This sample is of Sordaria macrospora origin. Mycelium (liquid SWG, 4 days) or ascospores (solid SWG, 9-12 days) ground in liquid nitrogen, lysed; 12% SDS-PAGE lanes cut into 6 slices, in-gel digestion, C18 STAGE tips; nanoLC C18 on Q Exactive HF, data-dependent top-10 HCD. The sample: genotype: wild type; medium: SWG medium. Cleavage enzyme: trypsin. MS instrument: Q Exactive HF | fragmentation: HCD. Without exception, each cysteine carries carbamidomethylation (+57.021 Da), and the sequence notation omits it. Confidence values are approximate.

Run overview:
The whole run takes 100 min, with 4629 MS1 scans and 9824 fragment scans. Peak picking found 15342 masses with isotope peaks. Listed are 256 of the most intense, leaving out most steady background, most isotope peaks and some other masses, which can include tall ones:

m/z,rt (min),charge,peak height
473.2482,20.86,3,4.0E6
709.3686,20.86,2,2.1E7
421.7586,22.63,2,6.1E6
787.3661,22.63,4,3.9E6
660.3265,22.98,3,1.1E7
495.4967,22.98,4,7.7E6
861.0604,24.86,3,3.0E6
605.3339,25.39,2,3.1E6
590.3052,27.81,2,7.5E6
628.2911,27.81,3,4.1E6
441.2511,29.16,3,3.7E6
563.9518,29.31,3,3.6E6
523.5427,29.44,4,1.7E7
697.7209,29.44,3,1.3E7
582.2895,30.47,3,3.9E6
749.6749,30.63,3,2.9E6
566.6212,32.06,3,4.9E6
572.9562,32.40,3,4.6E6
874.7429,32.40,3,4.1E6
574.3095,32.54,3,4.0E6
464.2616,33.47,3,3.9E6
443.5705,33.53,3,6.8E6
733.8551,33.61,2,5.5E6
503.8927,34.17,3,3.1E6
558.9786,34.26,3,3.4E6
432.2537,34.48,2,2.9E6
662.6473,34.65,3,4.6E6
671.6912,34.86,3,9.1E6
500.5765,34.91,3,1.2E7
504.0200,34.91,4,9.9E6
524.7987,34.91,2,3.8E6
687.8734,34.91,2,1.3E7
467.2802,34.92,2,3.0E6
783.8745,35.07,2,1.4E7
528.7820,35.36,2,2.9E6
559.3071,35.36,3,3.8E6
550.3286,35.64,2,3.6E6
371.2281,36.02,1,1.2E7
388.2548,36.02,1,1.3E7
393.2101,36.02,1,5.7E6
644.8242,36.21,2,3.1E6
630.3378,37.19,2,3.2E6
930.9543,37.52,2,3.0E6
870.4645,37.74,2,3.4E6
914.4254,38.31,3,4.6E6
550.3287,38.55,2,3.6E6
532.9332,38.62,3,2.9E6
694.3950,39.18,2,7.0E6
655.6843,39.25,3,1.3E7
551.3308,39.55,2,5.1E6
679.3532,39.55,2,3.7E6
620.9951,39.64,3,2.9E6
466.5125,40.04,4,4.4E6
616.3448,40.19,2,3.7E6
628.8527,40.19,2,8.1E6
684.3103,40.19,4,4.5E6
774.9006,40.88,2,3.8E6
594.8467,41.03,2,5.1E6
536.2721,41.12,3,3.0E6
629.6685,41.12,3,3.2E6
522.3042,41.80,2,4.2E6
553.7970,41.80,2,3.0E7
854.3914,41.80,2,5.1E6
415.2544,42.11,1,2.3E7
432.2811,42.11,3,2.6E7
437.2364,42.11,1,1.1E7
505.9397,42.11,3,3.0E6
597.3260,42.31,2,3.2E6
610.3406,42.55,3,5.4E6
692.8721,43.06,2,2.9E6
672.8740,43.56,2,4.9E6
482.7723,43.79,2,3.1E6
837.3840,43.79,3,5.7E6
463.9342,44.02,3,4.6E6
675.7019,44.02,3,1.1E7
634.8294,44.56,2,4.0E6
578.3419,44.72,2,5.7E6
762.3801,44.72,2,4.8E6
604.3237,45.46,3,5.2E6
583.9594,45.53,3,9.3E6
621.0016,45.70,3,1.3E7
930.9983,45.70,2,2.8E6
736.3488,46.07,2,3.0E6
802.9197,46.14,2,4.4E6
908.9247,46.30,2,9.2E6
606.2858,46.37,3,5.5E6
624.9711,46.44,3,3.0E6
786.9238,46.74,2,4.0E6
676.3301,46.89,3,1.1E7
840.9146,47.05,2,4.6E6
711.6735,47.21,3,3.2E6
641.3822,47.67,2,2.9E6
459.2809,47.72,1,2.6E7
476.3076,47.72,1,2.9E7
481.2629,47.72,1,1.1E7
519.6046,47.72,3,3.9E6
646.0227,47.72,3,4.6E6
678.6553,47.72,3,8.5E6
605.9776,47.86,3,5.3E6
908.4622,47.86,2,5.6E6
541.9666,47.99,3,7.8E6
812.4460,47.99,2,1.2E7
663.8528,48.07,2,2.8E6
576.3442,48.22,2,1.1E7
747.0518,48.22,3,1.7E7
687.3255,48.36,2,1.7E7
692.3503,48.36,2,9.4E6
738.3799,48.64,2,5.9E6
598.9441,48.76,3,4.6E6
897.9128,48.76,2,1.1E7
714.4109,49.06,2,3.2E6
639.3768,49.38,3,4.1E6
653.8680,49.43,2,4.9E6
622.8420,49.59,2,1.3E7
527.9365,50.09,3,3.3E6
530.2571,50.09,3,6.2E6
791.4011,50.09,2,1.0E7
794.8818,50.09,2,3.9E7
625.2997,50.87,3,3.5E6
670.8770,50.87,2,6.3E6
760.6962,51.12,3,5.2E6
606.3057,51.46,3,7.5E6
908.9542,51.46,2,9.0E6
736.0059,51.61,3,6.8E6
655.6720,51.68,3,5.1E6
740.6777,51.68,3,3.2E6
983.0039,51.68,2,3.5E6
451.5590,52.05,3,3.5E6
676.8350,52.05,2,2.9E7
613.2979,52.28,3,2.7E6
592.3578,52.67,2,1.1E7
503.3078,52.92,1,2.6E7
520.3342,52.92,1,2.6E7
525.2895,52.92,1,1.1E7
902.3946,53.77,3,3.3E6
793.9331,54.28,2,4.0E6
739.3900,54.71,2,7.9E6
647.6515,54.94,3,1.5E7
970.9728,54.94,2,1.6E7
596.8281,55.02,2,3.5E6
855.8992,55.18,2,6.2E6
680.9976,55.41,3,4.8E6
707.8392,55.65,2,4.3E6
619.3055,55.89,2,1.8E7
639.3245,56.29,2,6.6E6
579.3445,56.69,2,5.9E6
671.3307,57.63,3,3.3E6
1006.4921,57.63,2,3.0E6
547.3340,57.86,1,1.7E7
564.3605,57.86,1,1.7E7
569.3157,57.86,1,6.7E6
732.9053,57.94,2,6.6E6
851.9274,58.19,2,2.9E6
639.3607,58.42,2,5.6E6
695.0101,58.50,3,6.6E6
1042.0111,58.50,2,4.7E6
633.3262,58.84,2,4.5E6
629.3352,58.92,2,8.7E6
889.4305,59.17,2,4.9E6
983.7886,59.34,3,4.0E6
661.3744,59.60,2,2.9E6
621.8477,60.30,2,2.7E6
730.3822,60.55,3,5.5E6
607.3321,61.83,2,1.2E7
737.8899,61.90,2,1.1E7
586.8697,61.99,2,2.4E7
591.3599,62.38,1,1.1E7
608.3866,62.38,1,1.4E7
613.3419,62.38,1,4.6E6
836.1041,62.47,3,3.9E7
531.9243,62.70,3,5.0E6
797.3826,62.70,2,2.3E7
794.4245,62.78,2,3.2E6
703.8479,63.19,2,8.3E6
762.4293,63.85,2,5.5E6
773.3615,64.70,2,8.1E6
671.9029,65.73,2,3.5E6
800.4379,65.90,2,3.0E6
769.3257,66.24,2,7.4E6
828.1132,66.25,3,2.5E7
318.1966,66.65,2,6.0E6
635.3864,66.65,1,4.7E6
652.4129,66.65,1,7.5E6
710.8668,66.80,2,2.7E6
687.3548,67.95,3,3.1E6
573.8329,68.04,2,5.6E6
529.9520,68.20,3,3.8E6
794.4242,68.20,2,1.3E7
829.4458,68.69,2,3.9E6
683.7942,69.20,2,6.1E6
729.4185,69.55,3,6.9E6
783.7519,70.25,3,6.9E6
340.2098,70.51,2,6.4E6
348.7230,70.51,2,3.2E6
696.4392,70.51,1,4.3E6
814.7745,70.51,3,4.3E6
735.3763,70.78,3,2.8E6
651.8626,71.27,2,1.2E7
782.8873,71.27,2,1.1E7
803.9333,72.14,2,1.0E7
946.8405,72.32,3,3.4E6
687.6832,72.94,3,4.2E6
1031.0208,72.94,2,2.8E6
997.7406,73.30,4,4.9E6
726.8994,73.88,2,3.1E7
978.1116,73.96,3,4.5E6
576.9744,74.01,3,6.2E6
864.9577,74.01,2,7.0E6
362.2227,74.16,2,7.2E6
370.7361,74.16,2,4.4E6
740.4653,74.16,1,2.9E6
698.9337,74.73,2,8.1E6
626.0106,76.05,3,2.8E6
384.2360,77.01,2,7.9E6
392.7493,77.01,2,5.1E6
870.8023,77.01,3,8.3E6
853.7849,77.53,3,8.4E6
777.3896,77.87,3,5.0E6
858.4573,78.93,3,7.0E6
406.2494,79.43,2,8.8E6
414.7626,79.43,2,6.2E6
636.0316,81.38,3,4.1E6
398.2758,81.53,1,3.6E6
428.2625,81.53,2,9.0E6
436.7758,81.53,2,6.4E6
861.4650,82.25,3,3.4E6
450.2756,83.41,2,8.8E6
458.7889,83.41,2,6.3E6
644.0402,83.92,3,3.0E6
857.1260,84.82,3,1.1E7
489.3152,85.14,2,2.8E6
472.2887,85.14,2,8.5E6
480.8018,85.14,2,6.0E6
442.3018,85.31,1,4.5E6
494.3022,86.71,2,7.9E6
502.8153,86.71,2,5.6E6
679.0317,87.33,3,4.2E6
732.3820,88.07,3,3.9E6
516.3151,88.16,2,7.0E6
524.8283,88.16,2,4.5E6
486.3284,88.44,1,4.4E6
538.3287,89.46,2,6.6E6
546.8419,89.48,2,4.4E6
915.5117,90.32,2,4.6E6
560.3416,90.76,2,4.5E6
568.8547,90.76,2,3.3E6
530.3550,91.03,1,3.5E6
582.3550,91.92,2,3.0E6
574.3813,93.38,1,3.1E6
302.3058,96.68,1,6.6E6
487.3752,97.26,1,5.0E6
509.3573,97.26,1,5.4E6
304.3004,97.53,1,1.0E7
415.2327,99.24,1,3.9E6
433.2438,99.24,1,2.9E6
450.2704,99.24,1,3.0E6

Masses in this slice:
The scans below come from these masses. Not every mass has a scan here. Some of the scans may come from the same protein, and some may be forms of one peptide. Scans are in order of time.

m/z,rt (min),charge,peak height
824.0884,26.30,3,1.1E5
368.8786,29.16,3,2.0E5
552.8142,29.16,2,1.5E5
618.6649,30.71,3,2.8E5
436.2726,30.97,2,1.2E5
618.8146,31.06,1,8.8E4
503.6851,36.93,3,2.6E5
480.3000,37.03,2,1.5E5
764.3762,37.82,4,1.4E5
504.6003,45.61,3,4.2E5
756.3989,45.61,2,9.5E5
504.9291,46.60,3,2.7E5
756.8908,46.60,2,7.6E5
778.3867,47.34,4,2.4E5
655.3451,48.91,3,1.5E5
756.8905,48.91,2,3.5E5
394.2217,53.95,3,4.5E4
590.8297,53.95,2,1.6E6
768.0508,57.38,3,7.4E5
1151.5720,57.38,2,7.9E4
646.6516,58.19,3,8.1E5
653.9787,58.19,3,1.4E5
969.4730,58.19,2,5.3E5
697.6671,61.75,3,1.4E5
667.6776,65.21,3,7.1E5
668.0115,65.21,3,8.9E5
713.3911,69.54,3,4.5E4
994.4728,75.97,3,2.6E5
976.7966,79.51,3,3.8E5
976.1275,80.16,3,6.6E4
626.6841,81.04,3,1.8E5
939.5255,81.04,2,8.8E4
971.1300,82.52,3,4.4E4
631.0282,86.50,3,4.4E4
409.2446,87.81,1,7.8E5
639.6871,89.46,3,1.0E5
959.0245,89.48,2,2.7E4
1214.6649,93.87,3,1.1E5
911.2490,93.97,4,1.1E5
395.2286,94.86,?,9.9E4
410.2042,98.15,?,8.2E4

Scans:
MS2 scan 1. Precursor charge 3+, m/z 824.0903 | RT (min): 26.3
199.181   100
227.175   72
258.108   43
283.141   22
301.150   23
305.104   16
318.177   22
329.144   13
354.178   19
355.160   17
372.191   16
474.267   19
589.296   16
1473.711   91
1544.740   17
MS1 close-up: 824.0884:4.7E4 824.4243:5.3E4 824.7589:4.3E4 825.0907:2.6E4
Interpretation: LLAGEAASAAAAPAADKEATTN[Deamidated]GVNGK
Confidence: tentative, 55%
Lower-ranked matches: something unlisted (tentative, 45%)
Source protein: PWWP domain-containing protein (SMACR_04341, A0A8S9A1I4), if the peptide is right
Explained peaks:
199.181 → a2
227.175 → b2
258.108 → int. AGE
301.150 → y3-NH3
318.177 → y3
329.144 → int. AGEA
355.160 → int. PAAD
474.267 → y5
589.296 → y6
1473.711 → y15
1544.740 → y16

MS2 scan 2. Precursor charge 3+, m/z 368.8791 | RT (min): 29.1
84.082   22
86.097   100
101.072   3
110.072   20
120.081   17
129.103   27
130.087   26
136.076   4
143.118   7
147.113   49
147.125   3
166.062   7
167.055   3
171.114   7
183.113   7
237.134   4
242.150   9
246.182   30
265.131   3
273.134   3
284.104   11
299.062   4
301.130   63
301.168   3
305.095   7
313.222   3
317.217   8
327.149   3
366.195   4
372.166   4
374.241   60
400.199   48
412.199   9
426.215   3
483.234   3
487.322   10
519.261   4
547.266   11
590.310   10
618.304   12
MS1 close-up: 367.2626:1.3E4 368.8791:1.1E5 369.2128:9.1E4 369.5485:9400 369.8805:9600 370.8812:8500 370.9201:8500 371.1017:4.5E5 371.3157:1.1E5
Interpretation: YHVFALGAVK
Confidence: firm, 99%
Source protein: Carrier domain-containing protein (SMACR_07671, A0A8S9A141)
Explained peaks:
84.082 → K-NH3 immonium
86.097 → L/I immonium
110.072 → H immonium
120.081 → F immonium
129.103 → y1-H2O
130.087 → y1-NH3
136.076 → Y immonium
143.118 → int. LG-CO
147.113 → y1
171.114 → int. LG
237.134 → int. HV
242.150 → int. ALG
246.182 → y2
265.131 → b4-H2O 2+
273.134 → a2
301.130 → b2
317.217 → y3
366.195 → b6 2+
374.241 → y4
400.199 → b3
487.322 → y5
547.266 → b4
590.310 → a5
618.304 → b5

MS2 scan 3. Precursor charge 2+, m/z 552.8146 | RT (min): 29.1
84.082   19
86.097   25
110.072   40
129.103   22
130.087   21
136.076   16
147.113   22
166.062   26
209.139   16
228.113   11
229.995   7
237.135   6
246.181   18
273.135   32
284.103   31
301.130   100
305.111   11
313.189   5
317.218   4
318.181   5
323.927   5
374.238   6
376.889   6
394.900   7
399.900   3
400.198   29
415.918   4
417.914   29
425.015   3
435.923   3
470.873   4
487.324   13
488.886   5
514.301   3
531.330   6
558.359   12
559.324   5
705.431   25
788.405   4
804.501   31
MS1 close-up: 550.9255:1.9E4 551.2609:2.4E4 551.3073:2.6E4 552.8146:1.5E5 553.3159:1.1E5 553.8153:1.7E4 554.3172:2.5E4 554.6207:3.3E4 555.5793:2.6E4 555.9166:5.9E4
Same neutral mass as scan 2, at another charge and at about the same time. Recurring here: scan 2's b2, b3, y1, y2, y3, y4 and y5.
Interpretation: YHVFALGAVK
Confidence: firm, 99%
Source protein: Carrier domain-containing protein (SMACR_07671, A0A8S9A141)
Explained peaks:
84.082 → K-NH3 immonium
86.097 → L/I immonium
110.072 → H immonium
129.103 → y1-H2O
130.087 → y1-NH3
136.076 → Y immonium
147.113 → y1
209.139 → int. HV-CO
237.135 → int. HV
246.181 → y2
273.135 → a2
301.130 → b2
313.189 → int. ALGA
317.218 → y3
318.181 → int. VFA
374.238 → y4
400.198 → b3
487.324 → y5
558.359 → y6
705.431 → y7
788.405 → b7
804.501 → y8

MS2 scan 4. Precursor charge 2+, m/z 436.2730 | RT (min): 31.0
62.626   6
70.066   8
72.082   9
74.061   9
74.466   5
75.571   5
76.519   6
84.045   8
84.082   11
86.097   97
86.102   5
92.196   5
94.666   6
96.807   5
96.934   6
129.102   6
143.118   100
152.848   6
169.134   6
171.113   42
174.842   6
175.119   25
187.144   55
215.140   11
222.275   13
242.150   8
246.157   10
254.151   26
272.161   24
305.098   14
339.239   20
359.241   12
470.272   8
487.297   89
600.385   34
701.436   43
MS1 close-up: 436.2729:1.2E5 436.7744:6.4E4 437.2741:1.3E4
Interpretation: GLTIQLAR
Confidence: firm, 99%
Source protein: Uncharacterized protein (SMACR_05922, A0A8S9A0C2)
Explained peaks:
74.061 → T immonium
84.045 → Q-NH3 immonium
86.097 → L/I immonium
143.118 → a2
171.113 → b2
175.119 → y1
187.144 → int. LT-CO
215.140 → int. LT
242.150 → int. IQ
246.157 → y2
254.151 → b3-H2O
272.161 → b3
359.241 → y3
470.272 → y4-NH3
487.297 → y4
600.385 → y5
701.436 → y6

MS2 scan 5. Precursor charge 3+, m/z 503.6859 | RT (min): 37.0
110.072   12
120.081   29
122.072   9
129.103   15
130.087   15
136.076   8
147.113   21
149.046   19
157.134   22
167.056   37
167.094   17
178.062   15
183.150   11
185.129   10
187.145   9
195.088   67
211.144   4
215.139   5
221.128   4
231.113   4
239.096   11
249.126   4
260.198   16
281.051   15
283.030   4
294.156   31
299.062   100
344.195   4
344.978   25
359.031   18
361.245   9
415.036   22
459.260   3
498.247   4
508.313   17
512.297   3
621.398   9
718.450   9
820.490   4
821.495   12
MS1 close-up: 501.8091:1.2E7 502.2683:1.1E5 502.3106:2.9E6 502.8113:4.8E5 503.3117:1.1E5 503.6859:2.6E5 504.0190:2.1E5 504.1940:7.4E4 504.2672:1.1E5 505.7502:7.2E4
Interpretation: no confident match
A peptide near this m/z would explain some peaks: GHVFGEEQRPGTPLFTIK (4+, m/z 504.02): y1 147.113, b2 195.088, y2 260.198, b3 294.156, y3 361.245, b5 498.247, y4 508.313, y5 621.398, y6 718.450

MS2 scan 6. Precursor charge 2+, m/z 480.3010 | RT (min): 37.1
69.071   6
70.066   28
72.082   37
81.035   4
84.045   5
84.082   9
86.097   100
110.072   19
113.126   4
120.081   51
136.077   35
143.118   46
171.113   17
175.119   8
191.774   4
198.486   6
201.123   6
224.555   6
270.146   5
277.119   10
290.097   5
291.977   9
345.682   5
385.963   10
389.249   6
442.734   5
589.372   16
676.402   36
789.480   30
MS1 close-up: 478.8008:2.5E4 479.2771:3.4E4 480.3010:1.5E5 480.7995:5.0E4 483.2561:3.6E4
Interpretation: AVISSLLTR
Confidence: firm, 99%
Source protein: Uncharacterized protein (SMACR_05922, A0A8S9A0C2)
Explained peaks:
72.082 → V immonium
86.097 → L/I immonium
143.118 → a2
171.113 → b2
175.119 → y1
201.123 → int. IS
389.249 → y3
589.372 → y5
676.402 → y6
789.480 → y7

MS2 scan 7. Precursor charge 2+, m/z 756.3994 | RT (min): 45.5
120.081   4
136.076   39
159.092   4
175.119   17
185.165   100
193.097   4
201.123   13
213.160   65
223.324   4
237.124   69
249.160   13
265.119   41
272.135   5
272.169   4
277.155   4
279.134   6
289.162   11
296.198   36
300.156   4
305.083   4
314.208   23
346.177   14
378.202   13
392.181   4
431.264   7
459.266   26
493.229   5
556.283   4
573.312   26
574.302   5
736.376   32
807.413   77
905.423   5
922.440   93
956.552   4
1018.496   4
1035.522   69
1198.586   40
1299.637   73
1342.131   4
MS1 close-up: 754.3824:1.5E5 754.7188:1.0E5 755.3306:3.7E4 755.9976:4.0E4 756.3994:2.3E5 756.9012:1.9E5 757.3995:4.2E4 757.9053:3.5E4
Interpretation: IVTYLDAYNGINR
Confidence: firm, 99%
Source protein: Carrier domain-containing protein (SMACR_07671, A0A8S9A141)
Explained peaks:
136.076 → Y immonium
175.119 → y1
185.165 → a2
201.123 → int. VT
213.160 → b2
237.124 → int. TY-CO
249.160 → int. YL-CO
265.119 → int. TY
272.135 → y2-NH3
277.155 → int. YL
289.162 → y2
296.198 → b3-H2O
300.156 → int. LDA
314.208 → b3
378.202 → int. TYL
392.181 → int. YLD
459.266 → y4
493.229 → int. TYLD
556.283 → y5-NH3
573.312 → y5
736.376 → y6
807.413 → y7
922.440 → y8
1018.496 → y9-NH3
1035.522 → y9
1198.586 → y10
1299.637 → y11

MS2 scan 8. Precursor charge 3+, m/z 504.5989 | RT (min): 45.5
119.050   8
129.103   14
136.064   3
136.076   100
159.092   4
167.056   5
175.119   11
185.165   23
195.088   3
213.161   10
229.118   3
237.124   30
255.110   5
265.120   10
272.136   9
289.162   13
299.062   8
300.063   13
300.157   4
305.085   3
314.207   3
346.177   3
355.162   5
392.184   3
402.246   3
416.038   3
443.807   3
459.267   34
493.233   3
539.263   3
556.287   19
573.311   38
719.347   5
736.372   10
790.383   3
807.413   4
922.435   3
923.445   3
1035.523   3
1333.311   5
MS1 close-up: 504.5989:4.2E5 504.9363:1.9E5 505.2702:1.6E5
Same neutral mass as scan 7, in a different charge state and at about the same time. Recurring here: scan 7's y1, y2, y4, y5, y6, y7, y8 and y9.
Interpretation: IVTYLDAYNGINR
Confidence: firm, 99%
Source protein: Carrier domain-containing protein (SMACR_07671, A0A8S9A141)
Explained peaks:
136.076 → Y immonium
175.119 → y1
185.165 → a2
213.161 → b2
229.118 → int. LD
237.124 → int. TY-CO
265.120 → int. TY
272.136 → y2-NH3
289.162 → y2
300.157 → int. LDA
314.207 → b3
392.184 → int. YLD
402.246 → y3
459.267 → y4
493.233 → int. TYLD
556.287 → y5-NH3
573.311 → y5
719.347 → y6-NH3
736.372 → y6
790.383 → y7-NH3
807.413 → y7
922.435 → y8
923.445 → y8 13C
1035.523 → y9

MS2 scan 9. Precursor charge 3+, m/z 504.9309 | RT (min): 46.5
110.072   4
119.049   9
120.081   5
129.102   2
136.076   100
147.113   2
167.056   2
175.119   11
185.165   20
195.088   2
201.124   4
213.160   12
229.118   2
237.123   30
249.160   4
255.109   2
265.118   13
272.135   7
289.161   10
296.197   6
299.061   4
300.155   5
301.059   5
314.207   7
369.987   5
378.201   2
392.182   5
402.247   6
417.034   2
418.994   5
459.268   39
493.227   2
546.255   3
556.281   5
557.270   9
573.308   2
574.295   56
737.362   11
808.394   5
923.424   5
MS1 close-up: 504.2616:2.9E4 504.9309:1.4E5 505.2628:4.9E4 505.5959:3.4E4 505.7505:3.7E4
Relative to scan 7, this peptide measures about 0.99 Da heavier. Shared peaks include scan 7's b2, b3, y1, y2 and y4. Moved by the same mass: scan 7's y5 to 574.295, y6 to 737.362, y7 to 808.394, y8 to 923.424.
Interpretation: IVTYLDAYN[Deamidated]GINR
Confidence: firm, 99%
Source protein: Carrier domain-containing protein (SMACR_07671, A0A8S9A141)
Explained peaks:
136.076 → Y immonium
175.119 → y1
185.165 → a2
201.124 → int. VT
213.160 → b2
229.118 → int. LD
237.123 → int. TY-CO
265.118 → int. TY
272.135 → y2-NH3
289.161 → y2
296.197 → b3-H2O
300.155 → int. LDA
314.207 → b3
378.201 → int. TYL
392.182 → int. YLD
402.247 → y3
459.268 → y4
493.227 → int. TYLD
557.270 → y5-NH3
574.295 → y5
737.362 → y6
808.394 → y7
923.424 → y8

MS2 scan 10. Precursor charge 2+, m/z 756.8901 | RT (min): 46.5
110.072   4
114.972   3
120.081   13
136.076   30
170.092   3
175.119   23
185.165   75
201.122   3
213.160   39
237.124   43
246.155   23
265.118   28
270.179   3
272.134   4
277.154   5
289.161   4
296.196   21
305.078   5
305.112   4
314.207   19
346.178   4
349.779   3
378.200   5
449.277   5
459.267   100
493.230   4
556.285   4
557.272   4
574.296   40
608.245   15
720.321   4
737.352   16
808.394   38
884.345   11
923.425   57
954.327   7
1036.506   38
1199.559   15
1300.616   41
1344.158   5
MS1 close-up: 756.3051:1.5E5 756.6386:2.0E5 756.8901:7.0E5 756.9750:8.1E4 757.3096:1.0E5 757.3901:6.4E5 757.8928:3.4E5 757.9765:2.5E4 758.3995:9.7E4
The same neutral mass as scan 9, at another charge and at about the same time. The peaks in common include that scan's b3, y1, y2, y4, y5, y6, y7 and y8.
Interpretation: IVTYLDAYN[Deamidated]GINR
Confidence: firm, 98%
Source protein: Carrier domain-containing protein (SMACR_07671, A0A8S9A141)
Explained peaks:
136.076 → Y immonium
175.119 → y1
185.165 → a2
201.122 → int. VT
213.160 → b2
237.124 → int. TY-CO
265.118 → int. TY
272.134 → y2-NH3
277.154 → int. YL
289.161 → y2
296.196 → b3-H2O
314.207 → b3
378.200 → int. TYL
459.267 → y4
493.230 → int. TYLD
557.272 → y5-NH3
574.296 → y5
720.321 → y6-NH3
737.352 → y6
808.394 → y7
923.425 → y8
1036.506 → y9
1199.559 → y10
1300.616 → y11

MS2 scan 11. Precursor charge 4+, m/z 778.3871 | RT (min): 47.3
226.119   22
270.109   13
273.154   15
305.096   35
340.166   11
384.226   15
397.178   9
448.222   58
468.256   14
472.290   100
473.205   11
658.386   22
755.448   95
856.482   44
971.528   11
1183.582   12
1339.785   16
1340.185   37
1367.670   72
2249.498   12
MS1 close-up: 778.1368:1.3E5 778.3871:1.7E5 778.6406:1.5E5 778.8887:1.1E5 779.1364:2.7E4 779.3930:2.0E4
Interpretation: DATQGVGSGVFAAGGPQGGKPSPDDTPSVPLSR selected as M+1
Confidence: good, 85%
Lower-ranked matches: something unlisted (speculative, 15%)
Source protein: Uncharacterized protein (SMACR_05922, A0A8S9A0C2)
Explained peaks:
226.119 → int. PQ
270.109 → b3-H2O
468.256 → int. PQGGK
472.290 → y4
473.205 → b5
658.386 → y6
755.448 → y7
856.482 → y8
971.528 → y9
1183.582 → y11
1367.670 → y13

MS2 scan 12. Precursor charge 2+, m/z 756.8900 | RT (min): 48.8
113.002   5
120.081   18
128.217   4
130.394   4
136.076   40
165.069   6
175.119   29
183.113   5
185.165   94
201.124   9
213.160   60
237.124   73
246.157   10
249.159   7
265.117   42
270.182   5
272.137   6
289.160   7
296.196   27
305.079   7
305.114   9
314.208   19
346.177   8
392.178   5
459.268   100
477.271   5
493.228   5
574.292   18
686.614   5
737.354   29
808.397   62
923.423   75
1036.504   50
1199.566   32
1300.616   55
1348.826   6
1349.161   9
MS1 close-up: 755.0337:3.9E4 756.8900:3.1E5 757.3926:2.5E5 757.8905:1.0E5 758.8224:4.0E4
Same precursor as scan 10, but 2 min later. The peaks in common include scan 10's y4, y5, y6, y7, y8, y9, y10 and y11.
Interpretation: IVTYLDAYN[Deamidated]GINR
Confidence: firm, 99%
Source protein: Carrier domain-containing protein (SMACR_07671, A0A8S9A141)
Explained peaks:
136.076 → Y immonium
175.119 → y1
183.113 → int. VT-H2O
185.165 → a2
201.124 → int. VT
213.160 → b2
237.124 → int. TY-CO
265.117 → int. TY
272.137 → y2-NH3
289.160 → y2
296.196 → b3-H2O
314.208 → b3
459.268 → y4
477.271 → b4
493.228 → int. TYLD
574.292 → y5
737.354 → y6
808.397 → y7
923.423 → y8
1036.504 → y9
1199.566 → y10
1300.616 → y11

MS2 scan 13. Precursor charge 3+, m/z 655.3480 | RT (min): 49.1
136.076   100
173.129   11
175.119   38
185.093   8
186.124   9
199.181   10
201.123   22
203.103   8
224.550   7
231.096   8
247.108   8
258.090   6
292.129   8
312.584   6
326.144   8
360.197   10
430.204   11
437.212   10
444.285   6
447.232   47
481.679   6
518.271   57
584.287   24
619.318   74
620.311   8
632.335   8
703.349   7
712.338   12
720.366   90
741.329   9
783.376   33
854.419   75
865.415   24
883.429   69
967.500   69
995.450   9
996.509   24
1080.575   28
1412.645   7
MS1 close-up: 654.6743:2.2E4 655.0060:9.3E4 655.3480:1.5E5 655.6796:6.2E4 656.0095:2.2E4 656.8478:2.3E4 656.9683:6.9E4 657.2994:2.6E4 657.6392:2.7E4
Interpretation: LDAHFQAALLYTTASGQR selected as M+1
Confidence: firm, 99%
Source protein: Uncharacterized protein (SMACR_05922, A0A8S9A0C2)
Explained peaks:
136.076 → Y immonium
175.119 → y1
185.093 → int. TT-H2O
201.123 → a2
203.103 → int. TT
360.197 → y3
430.204 → y4-NH3
437.212 → b4
447.232 → y4
518.271 → y5
584.287 → b5
619.318 → y6
703.349 → y7-NH3
712.338 → b6
720.366 → y7
783.376 → b7
854.419 → b8
865.415 → y8-H2O
883.429 → y8
967.500 → b9
996.509 → y9
1080.575 → b10

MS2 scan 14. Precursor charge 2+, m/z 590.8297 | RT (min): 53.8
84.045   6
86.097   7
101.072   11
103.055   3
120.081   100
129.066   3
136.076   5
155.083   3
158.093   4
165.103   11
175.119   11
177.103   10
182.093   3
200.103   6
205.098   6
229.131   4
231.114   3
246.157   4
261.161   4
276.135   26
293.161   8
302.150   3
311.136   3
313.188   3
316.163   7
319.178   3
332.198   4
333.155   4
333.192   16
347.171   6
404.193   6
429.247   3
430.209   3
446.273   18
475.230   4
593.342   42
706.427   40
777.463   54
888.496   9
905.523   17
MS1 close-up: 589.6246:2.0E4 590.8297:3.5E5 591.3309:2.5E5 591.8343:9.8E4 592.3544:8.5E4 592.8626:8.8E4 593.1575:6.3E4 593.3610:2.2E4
Interpretation: AGFQALFISAR
Confidence: firm, 99%
Source protein: Carrier domain-containing protein (SMACR_07671, A0A8S9A141)
Explained peaks:
84.045 → Q-NH3 immonium
86.097 → L/I immonium
101.072 → a2
120.081 → F immonium
129.066 → b2
158.093 → y1-NH3
175.119 → y1
177.103 → int. GF-CO
200.103 → int. QA
205.098 → int. GF
229.131 → y2-NH3
246.157 → y2
261.161 → int. LF
276.135 → b3
313.188 → int. QAL
316.163 → y3-NH3
332.198 → int. ALF
333.155 → int. GFQ
333.192 → y3
347.171 → int. FQA
404.193 → b4
429.247 → y4-NH3
446.273 → y4
475.230 → b5
593.342 → y5
706.427 → y6
777.463 → y7
888.496 → y8-NH3
905.523 → y8

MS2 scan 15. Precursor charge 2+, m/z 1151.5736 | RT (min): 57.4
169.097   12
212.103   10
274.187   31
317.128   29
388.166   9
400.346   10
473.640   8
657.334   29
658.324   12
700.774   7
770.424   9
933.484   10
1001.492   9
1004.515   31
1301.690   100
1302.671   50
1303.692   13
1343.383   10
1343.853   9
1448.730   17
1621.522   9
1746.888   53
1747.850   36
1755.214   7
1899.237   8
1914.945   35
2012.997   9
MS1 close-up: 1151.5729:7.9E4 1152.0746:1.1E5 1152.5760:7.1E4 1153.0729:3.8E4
Interpretation: VCGAPAPNSFPTVAYIGPNDVR
Confidence: good, 90%
Source protein: Carrier domain-containing protein (SMACR_07671, A0A8S9A141)
Explained peaks:
169.097 → int. AP
212.103 → int. PN
274.187 → y2
317.128 → b3
388.166 → b4
657.334 → y6
770.424 → y7
933.484 → y8
1004.515 → y9
1301.690 → y12
1448.730 → y13
1746.888 → y16
1914.945 → y18

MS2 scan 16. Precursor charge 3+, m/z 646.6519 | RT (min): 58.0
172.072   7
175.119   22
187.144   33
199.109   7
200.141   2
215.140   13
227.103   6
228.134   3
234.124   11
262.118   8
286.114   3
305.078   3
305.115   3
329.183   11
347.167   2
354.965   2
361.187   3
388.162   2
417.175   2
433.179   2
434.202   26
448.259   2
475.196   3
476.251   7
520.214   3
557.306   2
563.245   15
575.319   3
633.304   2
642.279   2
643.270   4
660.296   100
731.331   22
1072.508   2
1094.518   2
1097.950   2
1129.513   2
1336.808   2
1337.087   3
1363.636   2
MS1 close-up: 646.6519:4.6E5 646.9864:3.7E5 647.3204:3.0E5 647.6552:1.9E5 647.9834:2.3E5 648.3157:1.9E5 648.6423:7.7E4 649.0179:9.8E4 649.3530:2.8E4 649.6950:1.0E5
Interpretation: TLNFVSFGGGNLAPESGDR
Confidence: firm, 99%
Source protein: Carrier domain-containing protein (SMACR_07671, A0A8S9A141)
Explained peaks:
172.072 → int. GN
175.119 → y1
187.144 → a2
199.109 → int. PE-CO
200.141 → int. LN-CO
215.140 → b2
227.103 → int. PE
228.134 → int. LN
234.124 → int. NF-CO
262.118 → int. NF
286.114 → int. GGGN
329.183 → b3
347.167 → y3
361.187 → int. NFV
417.175 → y4-NH3
434.202 → y4
448.259 → a4
476.251 → b4
557.306 → b5-H2O
563.245 → y5
575.319 → b5
642.279 → y6-H2O
643.270 → y6-NH3
660.296 → y6
731.331 → y7
1072.508 → y11
1094.518 → b11
1129.513 → y12
1363.636 → y14

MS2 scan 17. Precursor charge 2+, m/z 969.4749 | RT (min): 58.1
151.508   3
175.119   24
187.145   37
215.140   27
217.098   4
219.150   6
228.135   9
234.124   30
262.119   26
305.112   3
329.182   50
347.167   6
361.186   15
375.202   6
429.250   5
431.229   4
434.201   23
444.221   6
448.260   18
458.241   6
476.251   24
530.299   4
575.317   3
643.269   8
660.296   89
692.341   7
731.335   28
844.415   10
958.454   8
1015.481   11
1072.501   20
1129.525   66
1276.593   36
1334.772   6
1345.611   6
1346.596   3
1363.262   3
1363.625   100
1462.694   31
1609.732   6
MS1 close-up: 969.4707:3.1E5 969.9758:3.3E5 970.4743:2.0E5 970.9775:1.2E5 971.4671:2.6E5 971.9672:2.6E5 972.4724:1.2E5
The same neutral mass as scan 16, at another charge and at about the same time. Recurring here: scan 16's y1, y3, y4, y6, y7, y11, y12 and y14.
Interpretation: TLNFVSFGGGNLAPESGDR
Confidence: firm, 99%
Source protein: Carrier domain-containing protein (SMACR_07671, A0A8S9A141)
Explained peaks:
175.119 → y1
187.145 → a2
215.140 → b2
228.135 → int. LN
234.124 → int. NF-CO
262.119 → int. NF
329.182 → b3
347.167 → y3
361.186 → int. NFV
375.202 → int. LNF
434.201 → y4
458.241 → b4-H2O
476.251 → b4
575.317 → b5
643.269 → y6-NH3
660.296 → y6
731.335 → y7
844.415 → y8
958.454 → y9
1015.481 → y10
1072.501 → y11
1129.525 → y12
1276.593 → y13
1345.611 → y14-H2O
1346.596 → y14-NH3
1363.625 → y14
1462.694 → y15

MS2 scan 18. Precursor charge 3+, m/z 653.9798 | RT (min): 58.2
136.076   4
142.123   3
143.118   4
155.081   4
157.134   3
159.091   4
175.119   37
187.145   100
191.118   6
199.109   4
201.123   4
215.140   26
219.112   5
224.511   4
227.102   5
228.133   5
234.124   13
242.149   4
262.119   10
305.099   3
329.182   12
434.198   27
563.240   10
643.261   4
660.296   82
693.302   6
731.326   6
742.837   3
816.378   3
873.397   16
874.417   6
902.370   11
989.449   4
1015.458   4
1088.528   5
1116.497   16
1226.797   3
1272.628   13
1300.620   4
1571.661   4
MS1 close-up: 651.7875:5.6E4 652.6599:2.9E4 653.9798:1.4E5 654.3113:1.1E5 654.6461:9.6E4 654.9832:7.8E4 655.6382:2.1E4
Interpretation: unidentified

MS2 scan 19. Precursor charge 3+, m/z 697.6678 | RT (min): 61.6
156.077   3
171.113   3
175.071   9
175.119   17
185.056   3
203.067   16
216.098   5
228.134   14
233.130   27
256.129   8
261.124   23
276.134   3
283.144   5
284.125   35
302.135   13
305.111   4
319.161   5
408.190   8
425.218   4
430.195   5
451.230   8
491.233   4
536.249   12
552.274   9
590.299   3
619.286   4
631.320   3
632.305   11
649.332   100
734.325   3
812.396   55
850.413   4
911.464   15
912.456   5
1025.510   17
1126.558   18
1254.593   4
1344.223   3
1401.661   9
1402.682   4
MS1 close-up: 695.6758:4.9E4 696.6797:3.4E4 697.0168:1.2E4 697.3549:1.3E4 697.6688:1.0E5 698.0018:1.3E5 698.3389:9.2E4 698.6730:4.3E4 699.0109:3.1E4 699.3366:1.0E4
Interpretation: DSVQPYFQTNVYPTFER
Confidence: firm, 99%
Source protein: Uncharacterized protein (SMACR_05922, A0A8S9A0C2)
Explained peaks:
175.071 → a2
175.119 → y1
185.056 → b2-H2O
203.067 → b2
216.098 → int. TN
228.134 → int. VQ
233.130 → int. PY-CO
261.124 → int. PY
276.134 → int. FQ
284.125 → b3-H2O
302.135 → b3
408.190 → int. PYF
430.195 → b4
451.230 → y3
536.249 → int. QPYF
552.274 → y4
631.320 → y5-H2O
632.305 → y5-NH3
649.332 → y5
812.396 → y6
911.464 → y7
1025.510 → y8
1126.558 → y9

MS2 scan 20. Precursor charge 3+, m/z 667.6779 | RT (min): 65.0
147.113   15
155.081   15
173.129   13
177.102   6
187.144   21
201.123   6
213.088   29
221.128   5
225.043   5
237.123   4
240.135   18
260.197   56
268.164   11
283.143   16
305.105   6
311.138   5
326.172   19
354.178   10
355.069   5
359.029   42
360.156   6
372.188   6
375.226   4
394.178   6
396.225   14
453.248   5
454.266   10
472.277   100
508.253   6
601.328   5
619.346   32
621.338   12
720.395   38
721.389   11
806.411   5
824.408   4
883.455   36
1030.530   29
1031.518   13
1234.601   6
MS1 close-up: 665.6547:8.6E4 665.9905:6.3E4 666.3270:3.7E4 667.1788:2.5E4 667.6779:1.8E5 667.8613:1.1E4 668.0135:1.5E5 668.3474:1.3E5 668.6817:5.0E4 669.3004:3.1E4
Interpretation: EKNPGLQGFFYTFPDLK
Confidence: firm, 99%
Source protein: Carrier domain-containing protein (SMACR_07671, A0A8S9A141)
Explained peaks:
147.113 → y1
155.081 → int. PG
213.088 → int. PD
240.135 → b2-H2O
260.197 → y2
268.164 → int. PGL
283.143 → int. FY-CO
311.138 → int. FY
326.172 → int. PDL
354.178 → b3-H2O
360.156 → int. FPD
372.188 → b3
375.226 → y3
396.225 → int. PGLQ
453.248 → int. PGLQG
454.266 → y4-H2O
472.277 → y4
508.253 → b5-H2O
601.328 → y5-H2O
619.346 → y5
621.338 → b6-H2O
720.395 → y6
806.411 → b8-H2O
883.455 → y7
1030.530 → y8

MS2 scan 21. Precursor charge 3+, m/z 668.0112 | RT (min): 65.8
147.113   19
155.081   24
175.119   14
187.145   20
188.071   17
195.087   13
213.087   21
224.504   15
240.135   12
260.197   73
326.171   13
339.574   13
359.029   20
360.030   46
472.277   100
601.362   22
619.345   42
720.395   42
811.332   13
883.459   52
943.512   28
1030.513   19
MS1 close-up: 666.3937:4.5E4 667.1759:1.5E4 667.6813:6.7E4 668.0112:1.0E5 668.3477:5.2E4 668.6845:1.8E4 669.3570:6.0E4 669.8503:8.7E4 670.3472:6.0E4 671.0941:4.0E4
Interpretation: EKNPGLQGFFYTFPDLK selected as M+1
Confidence: good, 85%
Lower-ranked matches: something unlisted (speculative, 15%)
Source protein: Carrier domain-containing protein (SMACR_07671, A0A8S9A141)
Explained peaks:
147.113 → y1
155.081 → int. PG
213.087 → int. PD
240.135 → b2-H2O
260.197 → y2
326.171 → int. PDL
472.277 → y4
619.345 → y5
720.395 → y6
883.459 → y7
1030.513 → y8

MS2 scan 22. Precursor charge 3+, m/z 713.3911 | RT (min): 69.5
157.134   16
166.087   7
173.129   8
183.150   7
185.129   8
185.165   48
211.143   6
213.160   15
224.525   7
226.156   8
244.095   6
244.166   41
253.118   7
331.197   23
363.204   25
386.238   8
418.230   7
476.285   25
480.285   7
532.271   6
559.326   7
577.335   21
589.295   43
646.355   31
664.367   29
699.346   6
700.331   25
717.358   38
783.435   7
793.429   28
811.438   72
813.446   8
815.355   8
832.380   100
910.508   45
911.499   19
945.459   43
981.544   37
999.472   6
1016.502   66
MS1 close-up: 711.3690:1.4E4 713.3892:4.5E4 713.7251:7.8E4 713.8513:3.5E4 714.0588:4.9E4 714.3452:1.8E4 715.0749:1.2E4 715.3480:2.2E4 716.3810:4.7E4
Interpretation: LVPPPALTSFVALDQGNSSPK
Confidence: firm, 99%
Source protein: Uncharacterized protein (SMACR_05922, A0A8S9A0C2)
Explained peaks:
157.134 → int. AL-CO
185.129 → int. AL
185.165 → a2
213.160 → b2
226.156 → y2-H2O
244.095 → int. DQ
244.166 → y2
331.197 → y3
363.204 → int. PPPA
418.230 → y4
476.285 → int. PPPAL
480.285 → int. PPALT
532.271 → y5
577.335 → int. PPPALT
589.295 → y6
699.346 → y7-H2O
700.331 → y7-NH3
717.358 → y7
815.355 → y8-NH3
832.380 → y8
945.459 → y9
999.472 → y10-NH3
1016.502 → y10

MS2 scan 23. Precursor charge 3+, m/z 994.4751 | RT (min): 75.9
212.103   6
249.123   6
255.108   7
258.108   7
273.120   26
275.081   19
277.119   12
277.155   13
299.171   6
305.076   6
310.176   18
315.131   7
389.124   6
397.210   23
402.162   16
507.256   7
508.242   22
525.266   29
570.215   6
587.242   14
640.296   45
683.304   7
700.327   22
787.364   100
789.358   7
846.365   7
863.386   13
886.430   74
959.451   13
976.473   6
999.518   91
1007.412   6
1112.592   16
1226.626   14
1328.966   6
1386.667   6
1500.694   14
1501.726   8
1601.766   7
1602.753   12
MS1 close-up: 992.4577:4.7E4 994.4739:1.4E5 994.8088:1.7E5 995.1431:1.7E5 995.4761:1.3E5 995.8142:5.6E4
Interpretation: NSAEGQLYLFEQTNCNILVFDQSYK
Confidence: firm, 99%
Source protein: Carrier domain-containing protein (SMACR_07671, A0A8S9A141)
Explained peaks:
249.123 → int. FE-CO
255.108 → b3-H2O
258.108 → int. EQ
273.120 → b3
275.081 → int. NC
277.119 → int. FE
277.155 → int. LY
299.171 → int. GQL
310.176 → y2
315.131 → int. EGQ
389.124 → int. NCN
397.210 → y3
402.162 → b4
507.256 → y4-H2O
508.242 → y4-NH3
525.266 → y4
570.215 → b6-NH3
587.242 → b6
640.296 → y5
683.304 → b7-NH3
700.327 → b7
787.364 → y6
846.365 → b8-NH3
863.386 → b8
886.430 → y7
959.451 → b9-NH3
976.473 → b9
999.518 → y8
1112.592 → y9
1226.626 → y10
1386.667 → y11
1500.694 → y12
1601.766 → y13

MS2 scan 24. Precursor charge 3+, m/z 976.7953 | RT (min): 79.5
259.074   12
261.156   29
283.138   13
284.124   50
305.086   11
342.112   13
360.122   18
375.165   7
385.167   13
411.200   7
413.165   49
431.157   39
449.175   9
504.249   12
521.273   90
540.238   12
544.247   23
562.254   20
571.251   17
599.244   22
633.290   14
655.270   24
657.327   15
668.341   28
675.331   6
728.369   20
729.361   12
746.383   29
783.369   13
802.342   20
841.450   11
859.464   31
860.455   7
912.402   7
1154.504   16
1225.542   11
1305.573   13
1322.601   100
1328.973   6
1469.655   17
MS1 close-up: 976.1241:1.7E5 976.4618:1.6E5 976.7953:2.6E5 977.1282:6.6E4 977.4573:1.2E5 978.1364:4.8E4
Interpretation: EM[Oxidation]TAILALPADEWFPANQEDFPYNK selected as M+2
Confidence: firm, 99%
Source protein: Carrier domain-containing protein (SMACR_07671, A0A8S9A141)
Explained peaks:
259.074 → b2-H2O
261.156 → y2
283.138 → int. PAN
284.124 → int. PAD
360.122 → b3-H2O
375.165 → int. PYN
411.200 → int. PANQ
413.165 → int. PADE
431.157 → b4-H2O
449.175 → b4
504.249 → y4-NH3
521.273 → y4
540.238 → int. PANQE
544.247 → b5-H2O
562.254 → b5
599.244 → int. PADEW
655.270 → int. PANQED
657.327 → b6-H2O
668.341 → y5
675.331 → b6
728.369 → b7-H2O
746.383 → b7
783.369 → y6
841.450 → b8-H2O
859.464 → b8
912.402 → y7
1154.504 → y9
1225.542 → y10
1305.573 → y11-NH3
1322.601 → y11
1469.655 → y12

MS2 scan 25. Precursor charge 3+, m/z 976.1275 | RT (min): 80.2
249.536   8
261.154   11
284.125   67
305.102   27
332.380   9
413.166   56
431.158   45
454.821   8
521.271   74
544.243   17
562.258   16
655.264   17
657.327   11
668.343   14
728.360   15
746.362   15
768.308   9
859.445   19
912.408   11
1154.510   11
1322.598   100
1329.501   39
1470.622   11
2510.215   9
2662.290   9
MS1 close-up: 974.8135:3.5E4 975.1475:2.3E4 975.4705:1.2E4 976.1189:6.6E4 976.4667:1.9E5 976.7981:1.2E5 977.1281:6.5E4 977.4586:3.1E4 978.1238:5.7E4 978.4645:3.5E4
Interpretation: EM[Oxidation]TAILALPADEWFPANQEDFPYNK
Confidence: good, 90%
Source protein: Carrier domain-containing protein (SMACR_07671, A0A8S9A141)
Explained peaks:
261.154 → y2
284.125 → int. PAD
413.166 → int. PADE
431.158 → b4-H2O
521.271 → y4
544.243 → b5-H2O
562.258 → b5
655.264 → int. PANQED
657.327 → b6-H2O
668.343 → y5
728.360 → b7-H2O
746.362 → b7
859.445 → b8
912.408 → y7
1154.510 → y9
1322.598 → y11

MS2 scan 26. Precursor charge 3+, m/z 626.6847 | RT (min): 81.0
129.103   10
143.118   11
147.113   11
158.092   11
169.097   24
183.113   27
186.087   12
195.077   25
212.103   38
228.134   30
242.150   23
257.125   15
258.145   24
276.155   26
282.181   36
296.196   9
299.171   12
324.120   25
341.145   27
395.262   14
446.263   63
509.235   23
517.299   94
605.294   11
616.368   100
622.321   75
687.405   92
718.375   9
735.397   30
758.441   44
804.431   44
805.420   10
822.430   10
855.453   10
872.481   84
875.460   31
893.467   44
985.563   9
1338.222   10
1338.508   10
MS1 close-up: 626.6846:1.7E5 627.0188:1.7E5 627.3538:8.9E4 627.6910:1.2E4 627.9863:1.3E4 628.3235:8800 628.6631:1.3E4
Interpretation: NPEPALLSALNAAVAGLEK
Confidence: firm, 99%
Source protein: Uncharacterized protein (SMACR_05922, A0A8S9A0C2)
Explained peaks:
129.103 → y1-H2O
147.113 → y1
158.092 → int. NA-CO
169.097 → int. PA
186.087 → int. NA
195.077 → b2-NH3
212.103 → b2
228.134 → int. LN
242.150 → int. AAV
257.125 → int. NAA
258.145 → y2-H2O
276.155 → y2
282.181 → int. PAL
299.171 → int. ALN
324.120 → b3-NH3
341.145 → b3
395.262 → int. PALL
446.263 → y4
509.235 → b5
517.299 → y5
605.294 → b6-NH3
616.368 → y6
622.321 → b6
687.405 → y7
718.375 → b7-NH3
735.397 → b7
758.441 → y8
804.431 → b8-H2O
805.420 → b8-NH3
822.430 → b8
855.453 → y9-NH3
872.481 → y9
875.460 → b9-H2O
893.467 → b9
985.563 → y10

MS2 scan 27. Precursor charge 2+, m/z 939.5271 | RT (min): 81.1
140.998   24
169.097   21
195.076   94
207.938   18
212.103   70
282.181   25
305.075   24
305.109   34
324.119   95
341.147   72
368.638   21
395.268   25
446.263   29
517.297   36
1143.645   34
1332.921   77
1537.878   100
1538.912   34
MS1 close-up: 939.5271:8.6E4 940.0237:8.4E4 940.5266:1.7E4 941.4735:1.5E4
Same neutral mass as scan 26, in a different charge state and at about the same time. Recurring here: scan 26's b2, b3, y4 and y5.
Interpretation: NPEPALLSALNAAVAGLEK
Confidence: good, 90%
Source protein: Uncharacterized protein (SMACR_05922, A0A8S9A0C2)
Explained peaks:
169.097 → int. PA
195.076 → b2-NH3
212.103 → b2
282.181 → int. PAL
324.119 → b3-NH3
341.147 → b3
395.268 → int. PALL
446.263 → y4
517.297 → y5
1143.645 → y12
1537.878 → y16

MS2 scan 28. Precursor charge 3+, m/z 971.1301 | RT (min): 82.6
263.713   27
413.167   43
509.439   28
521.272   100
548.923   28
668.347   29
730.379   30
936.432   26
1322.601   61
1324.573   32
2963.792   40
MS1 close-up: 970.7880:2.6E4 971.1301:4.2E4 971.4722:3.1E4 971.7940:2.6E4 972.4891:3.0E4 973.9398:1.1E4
Interpretation: EMTAILALPADEWFPANQEDFPYNK selected as M+1
Confidence: tentative, 60%
Lower-ranked matches: something unlisted (tentative, 40%)
Source protein: Carrier domain-containing protein (SMACR_07671, A0A8S9A141), if the peptide is right
Explained peaks:
413.167 → int. PADE
521.272 → y4
668.347 → y5
730.379 → b7
1322.601 → y11

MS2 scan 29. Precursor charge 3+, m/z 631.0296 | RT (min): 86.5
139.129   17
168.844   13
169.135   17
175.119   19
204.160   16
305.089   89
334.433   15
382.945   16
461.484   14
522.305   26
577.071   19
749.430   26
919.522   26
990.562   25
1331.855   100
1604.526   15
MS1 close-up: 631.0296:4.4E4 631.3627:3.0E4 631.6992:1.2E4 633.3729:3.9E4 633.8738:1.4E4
Interpretation: ILDYSPVLAGLNLLSFR
Confidence: good, 90%
Source protein: DUF6604 domain-containing protein (SMACR_00693, A0A8S8ZWS8)
Explained peaks:
175.119 → y1
522.305 → y4
749.430 → y6
919.522 → y8
990.562 → y9

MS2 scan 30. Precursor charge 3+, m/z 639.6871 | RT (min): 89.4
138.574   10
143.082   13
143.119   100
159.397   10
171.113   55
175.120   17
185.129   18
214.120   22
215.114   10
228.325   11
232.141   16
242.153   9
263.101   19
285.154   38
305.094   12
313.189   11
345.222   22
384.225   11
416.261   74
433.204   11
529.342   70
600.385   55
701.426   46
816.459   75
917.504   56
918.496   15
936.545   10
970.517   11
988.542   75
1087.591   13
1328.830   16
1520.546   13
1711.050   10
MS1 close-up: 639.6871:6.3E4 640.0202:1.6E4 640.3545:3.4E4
Interpretation: GLFDIAAAAVATDTALALGR
Confidence: firm, 99%
Source protein: DUF6604 domain-containing protein (SMACR_00693, A0A8S8ZWS8)
Explained peaks:
143.082 → int. AA
143.119 → a2
171.113 → b2
175.120 → y1
185.129 → int. IA
214.120 → int. AAA
215.114 → y2-NH3
232.141 → y2
263.101 → int. FD
285.154 → int. AAAA
313.189 → int. AAAV
345.222 → y3
416.261 → y4
433.204 → b4
529.342 → y5
600.385 → y6
701.426 → y7
816.459 → y8
917.504 → y9
970.517 → y10-H2O
988.542 → y10
1087.591 → y11

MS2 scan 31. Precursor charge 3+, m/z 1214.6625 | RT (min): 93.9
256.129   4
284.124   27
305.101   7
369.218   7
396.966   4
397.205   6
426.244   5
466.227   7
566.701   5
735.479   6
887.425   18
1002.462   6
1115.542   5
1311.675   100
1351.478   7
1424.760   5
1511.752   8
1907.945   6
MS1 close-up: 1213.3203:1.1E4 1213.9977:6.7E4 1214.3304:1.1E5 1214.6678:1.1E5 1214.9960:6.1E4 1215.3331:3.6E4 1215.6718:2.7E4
Interpretation: STGLPLGLLLQPLAETQPGELSIPVLDFGEQGPPR selected as M+2
Confidence: tentative, 50%
Lower-ranked matches: something unlisted (tentative, 50%)
Source protein: Uncharacterized protein (SMACR_05922, A0A8S9A0C2), if the peptide is right
Explained peaks:
284.124 → int. PGE
369.218 → y3
397.205 → int. PGEL
426.244 → y4
887.425 → y8
1002.462 → y9
1115.542 → y10
1311.675 → y12
1424.760 → y13

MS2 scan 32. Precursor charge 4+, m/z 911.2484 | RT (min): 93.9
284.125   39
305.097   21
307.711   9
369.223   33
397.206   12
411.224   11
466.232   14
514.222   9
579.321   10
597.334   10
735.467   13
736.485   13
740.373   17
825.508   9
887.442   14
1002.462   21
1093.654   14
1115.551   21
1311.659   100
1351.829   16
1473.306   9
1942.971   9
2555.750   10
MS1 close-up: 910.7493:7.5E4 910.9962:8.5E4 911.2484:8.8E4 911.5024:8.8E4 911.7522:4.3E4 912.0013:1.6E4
Interpretation: STGLPLGLLLQPLAETQPGELSIPVLDFGEQGPPR selected as M+2
Confidence: tentative, 55%
Lower-ranked matches: something unlisted (tentative, 45%)
Source protein: Uncharacterized protein (SMACR_05922, A0A8S9A0C2), if the peptide is right
Explained peaks:
284.125 → int. PGE
369.223 → y3
397.206 → int. PGEL
411.224 → int. PLAE
740.373 → y7
887.442 → y8
1002.462 → y9
1093.654 → b11
1115.551 → y10
1311.659 → y12

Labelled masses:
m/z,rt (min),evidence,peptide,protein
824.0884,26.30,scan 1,LLAGEAASAAAAPAADKEATTN[Deamidated]GVNGK (uncertain),"PWWP domain-containing protein (A0A8S9A1I4), if the peptide is right"
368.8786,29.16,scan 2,YHVFALGAVK,Carrier domain-containing protein (A0A8S9A141)
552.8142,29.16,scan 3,YHVFALGAVK,Carrier domain-containing protein (A0A8S9A141)
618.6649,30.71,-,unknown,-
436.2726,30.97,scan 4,GLTIQLAR,Uncharacterized protein (A0A8S9A0C2)
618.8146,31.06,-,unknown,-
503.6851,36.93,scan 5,unknown,-
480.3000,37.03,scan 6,AVISSLLTR,Uncharacterized protein (A0A8S9A0C2)
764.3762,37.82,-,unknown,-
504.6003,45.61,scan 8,IVTYLDAYNGINR,Carrier domain-containing protein (A0A8S9A141)
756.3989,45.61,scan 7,IVTYLDAYNGINR,Carrier domain-containing protein (A0A8S9A141)
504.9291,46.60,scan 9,IVTYLDAYN[Deamidated]GINR,Carrier domain-containing protein (A0A8S9A141)
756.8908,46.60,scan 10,IVTYLDAYN[Deamidated]GINR,Carrier domain-containing protein (A0A8S9A141)
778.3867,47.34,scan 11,DATQGVGSGVFAAGGPQGGKPSPDDTPSVPLSR selected as M+1,Uncharacterized protein (A0A8S9A0C2)
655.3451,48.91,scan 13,LDAHFQAALLYTTASGQR selected as M+1,Uncharacterized protein (A0A8S9A0C2)
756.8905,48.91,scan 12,IVTYLDAYN[Deamidated]GINR,Carrier domain-containing protein (A0A8S9A141)
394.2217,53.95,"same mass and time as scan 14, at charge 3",AGFQALFISAR,Carrier domain-containing protein (A0A8S9A141)
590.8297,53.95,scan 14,AGFQALFISAR,Carrier domain-containing protein (A0A8S9A141)
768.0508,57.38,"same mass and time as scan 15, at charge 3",VCGAPAPNSFPTVAYIGPNDVR,Carrier domain-containing protein (A0A8S9A141)
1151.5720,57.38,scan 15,VCGAPAPNSFPTVAYIGPNDVR,Carrier domain-containing protein (A0A8S9A141)
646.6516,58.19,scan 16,TLNFVSFGGGNLAPESGDR,Carrier domain-containing protein (A0A8S9A141)
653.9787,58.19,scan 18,unknown,-
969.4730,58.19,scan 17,TLNFVSFGGGNLAPESGDR,Carrier domain-containing protein (A0A8S9A141)
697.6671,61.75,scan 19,DSVQPYFQTNVYPTFER,Uncharacterized protein (A0A8S9A0C2)
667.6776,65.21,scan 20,EKNPGLQGFFYTFPDLK,Carrier domain-containing protein (A0A8S9A141)
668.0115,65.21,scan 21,EKNPGLQGFFYTFPDLK selected as M+1,Carrier domain-containing protein (A0A8S9A141)
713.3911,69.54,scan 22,LVPPPALTSFVALDQGNSSPK,Uncharacterized protein (A0A8S9A0C2)
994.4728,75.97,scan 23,NSAEGQLYLFEQTNCNILVFDQSYK,Carrier domain-containing protein (A0A8S9A141)
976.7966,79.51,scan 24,EM[Oxidation]TAILALPADEWFPANQEDFPYNK selected as M+2,Carrier domain-containing protein (A0A8S9A141)
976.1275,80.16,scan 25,EM[Oxidation]TAILALPADEWFPANQEDFPYNK,Carrier domain-containing protein (A0A8S9A141)
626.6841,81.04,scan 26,NPEPALLSALNAAVAGLEK,Uncharacterized protein (A0A8S9A0C2)
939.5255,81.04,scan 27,NPEPALLSALNAAVAGLEK,Uncharacterized protein (A0A8S9A0C2)
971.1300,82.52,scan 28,EMTAILALPADEWFPANQEDFPYNK selected as M+1 (uncertain),"Carrier domain-containing protein (A0A8S9A141), if the peptide is right"
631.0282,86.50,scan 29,ILDYSPVLAGLNLLSFR,DUF6604 domain-containing protein (A0A8S8ZWS8)
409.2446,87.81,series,"probably an ethoxylated polymer, one of a series with steps of C2H4O",-
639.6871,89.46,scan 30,GLFDIAAAAVATDTALALGR,DUF6604 domain-containing protein (A0A8S8ZWS8)
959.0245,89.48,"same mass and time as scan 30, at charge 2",GLFDIAAAAVATDTALALGR,DUF6604 domain-containing protein (A0A8S8ZWS8)
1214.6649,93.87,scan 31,STGLPLGLLLQPLAETQPGELSIPVLDFGEQGPPR selected as M+2 (uncertain),"Uncharacterized protein (A0A8S9A0C2), if the peptide is right"
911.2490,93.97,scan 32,STGLPLGLLLQPLAETQPGELSIPVLDFGEQGPPR selected as M+2 (uncertain),"Uncharacterized protein (A0A8S9A0C2), if the peptide is right"
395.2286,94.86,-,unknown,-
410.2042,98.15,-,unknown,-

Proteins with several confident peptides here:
- Scans 2, 3, 7, 8, 9, 10, 12, 14, 15, 16, 17, 20, 21, 23, 24 and 25: 8 peptides of Carrier domain-containing protein (SMACR_07671, A0A8S9A141). These scans cover residues 45-57, 65-132, 143-167, 303-321 and 383-399 of its 1055 residues. Scan 28 may belong here too.
- Scans 4, 6, 11, 13, 19, 22, 26 and 27: 7 peptides of Uncharacterized protein (SMACR_05922, A0A8S9A0C2). These scans cover residues 213-283, 516-524, 534-552, 723-740 and 980-987 of its 1053 residues. Scans 31 and 32 may belong here too.
- Scans 29 and 30: 2 peptides of DUF6604 domain-containing protein (SMACR_00693, A0A8S8ZWS8). These scans cover residues 261-280 and 532-548 of its 820 residues.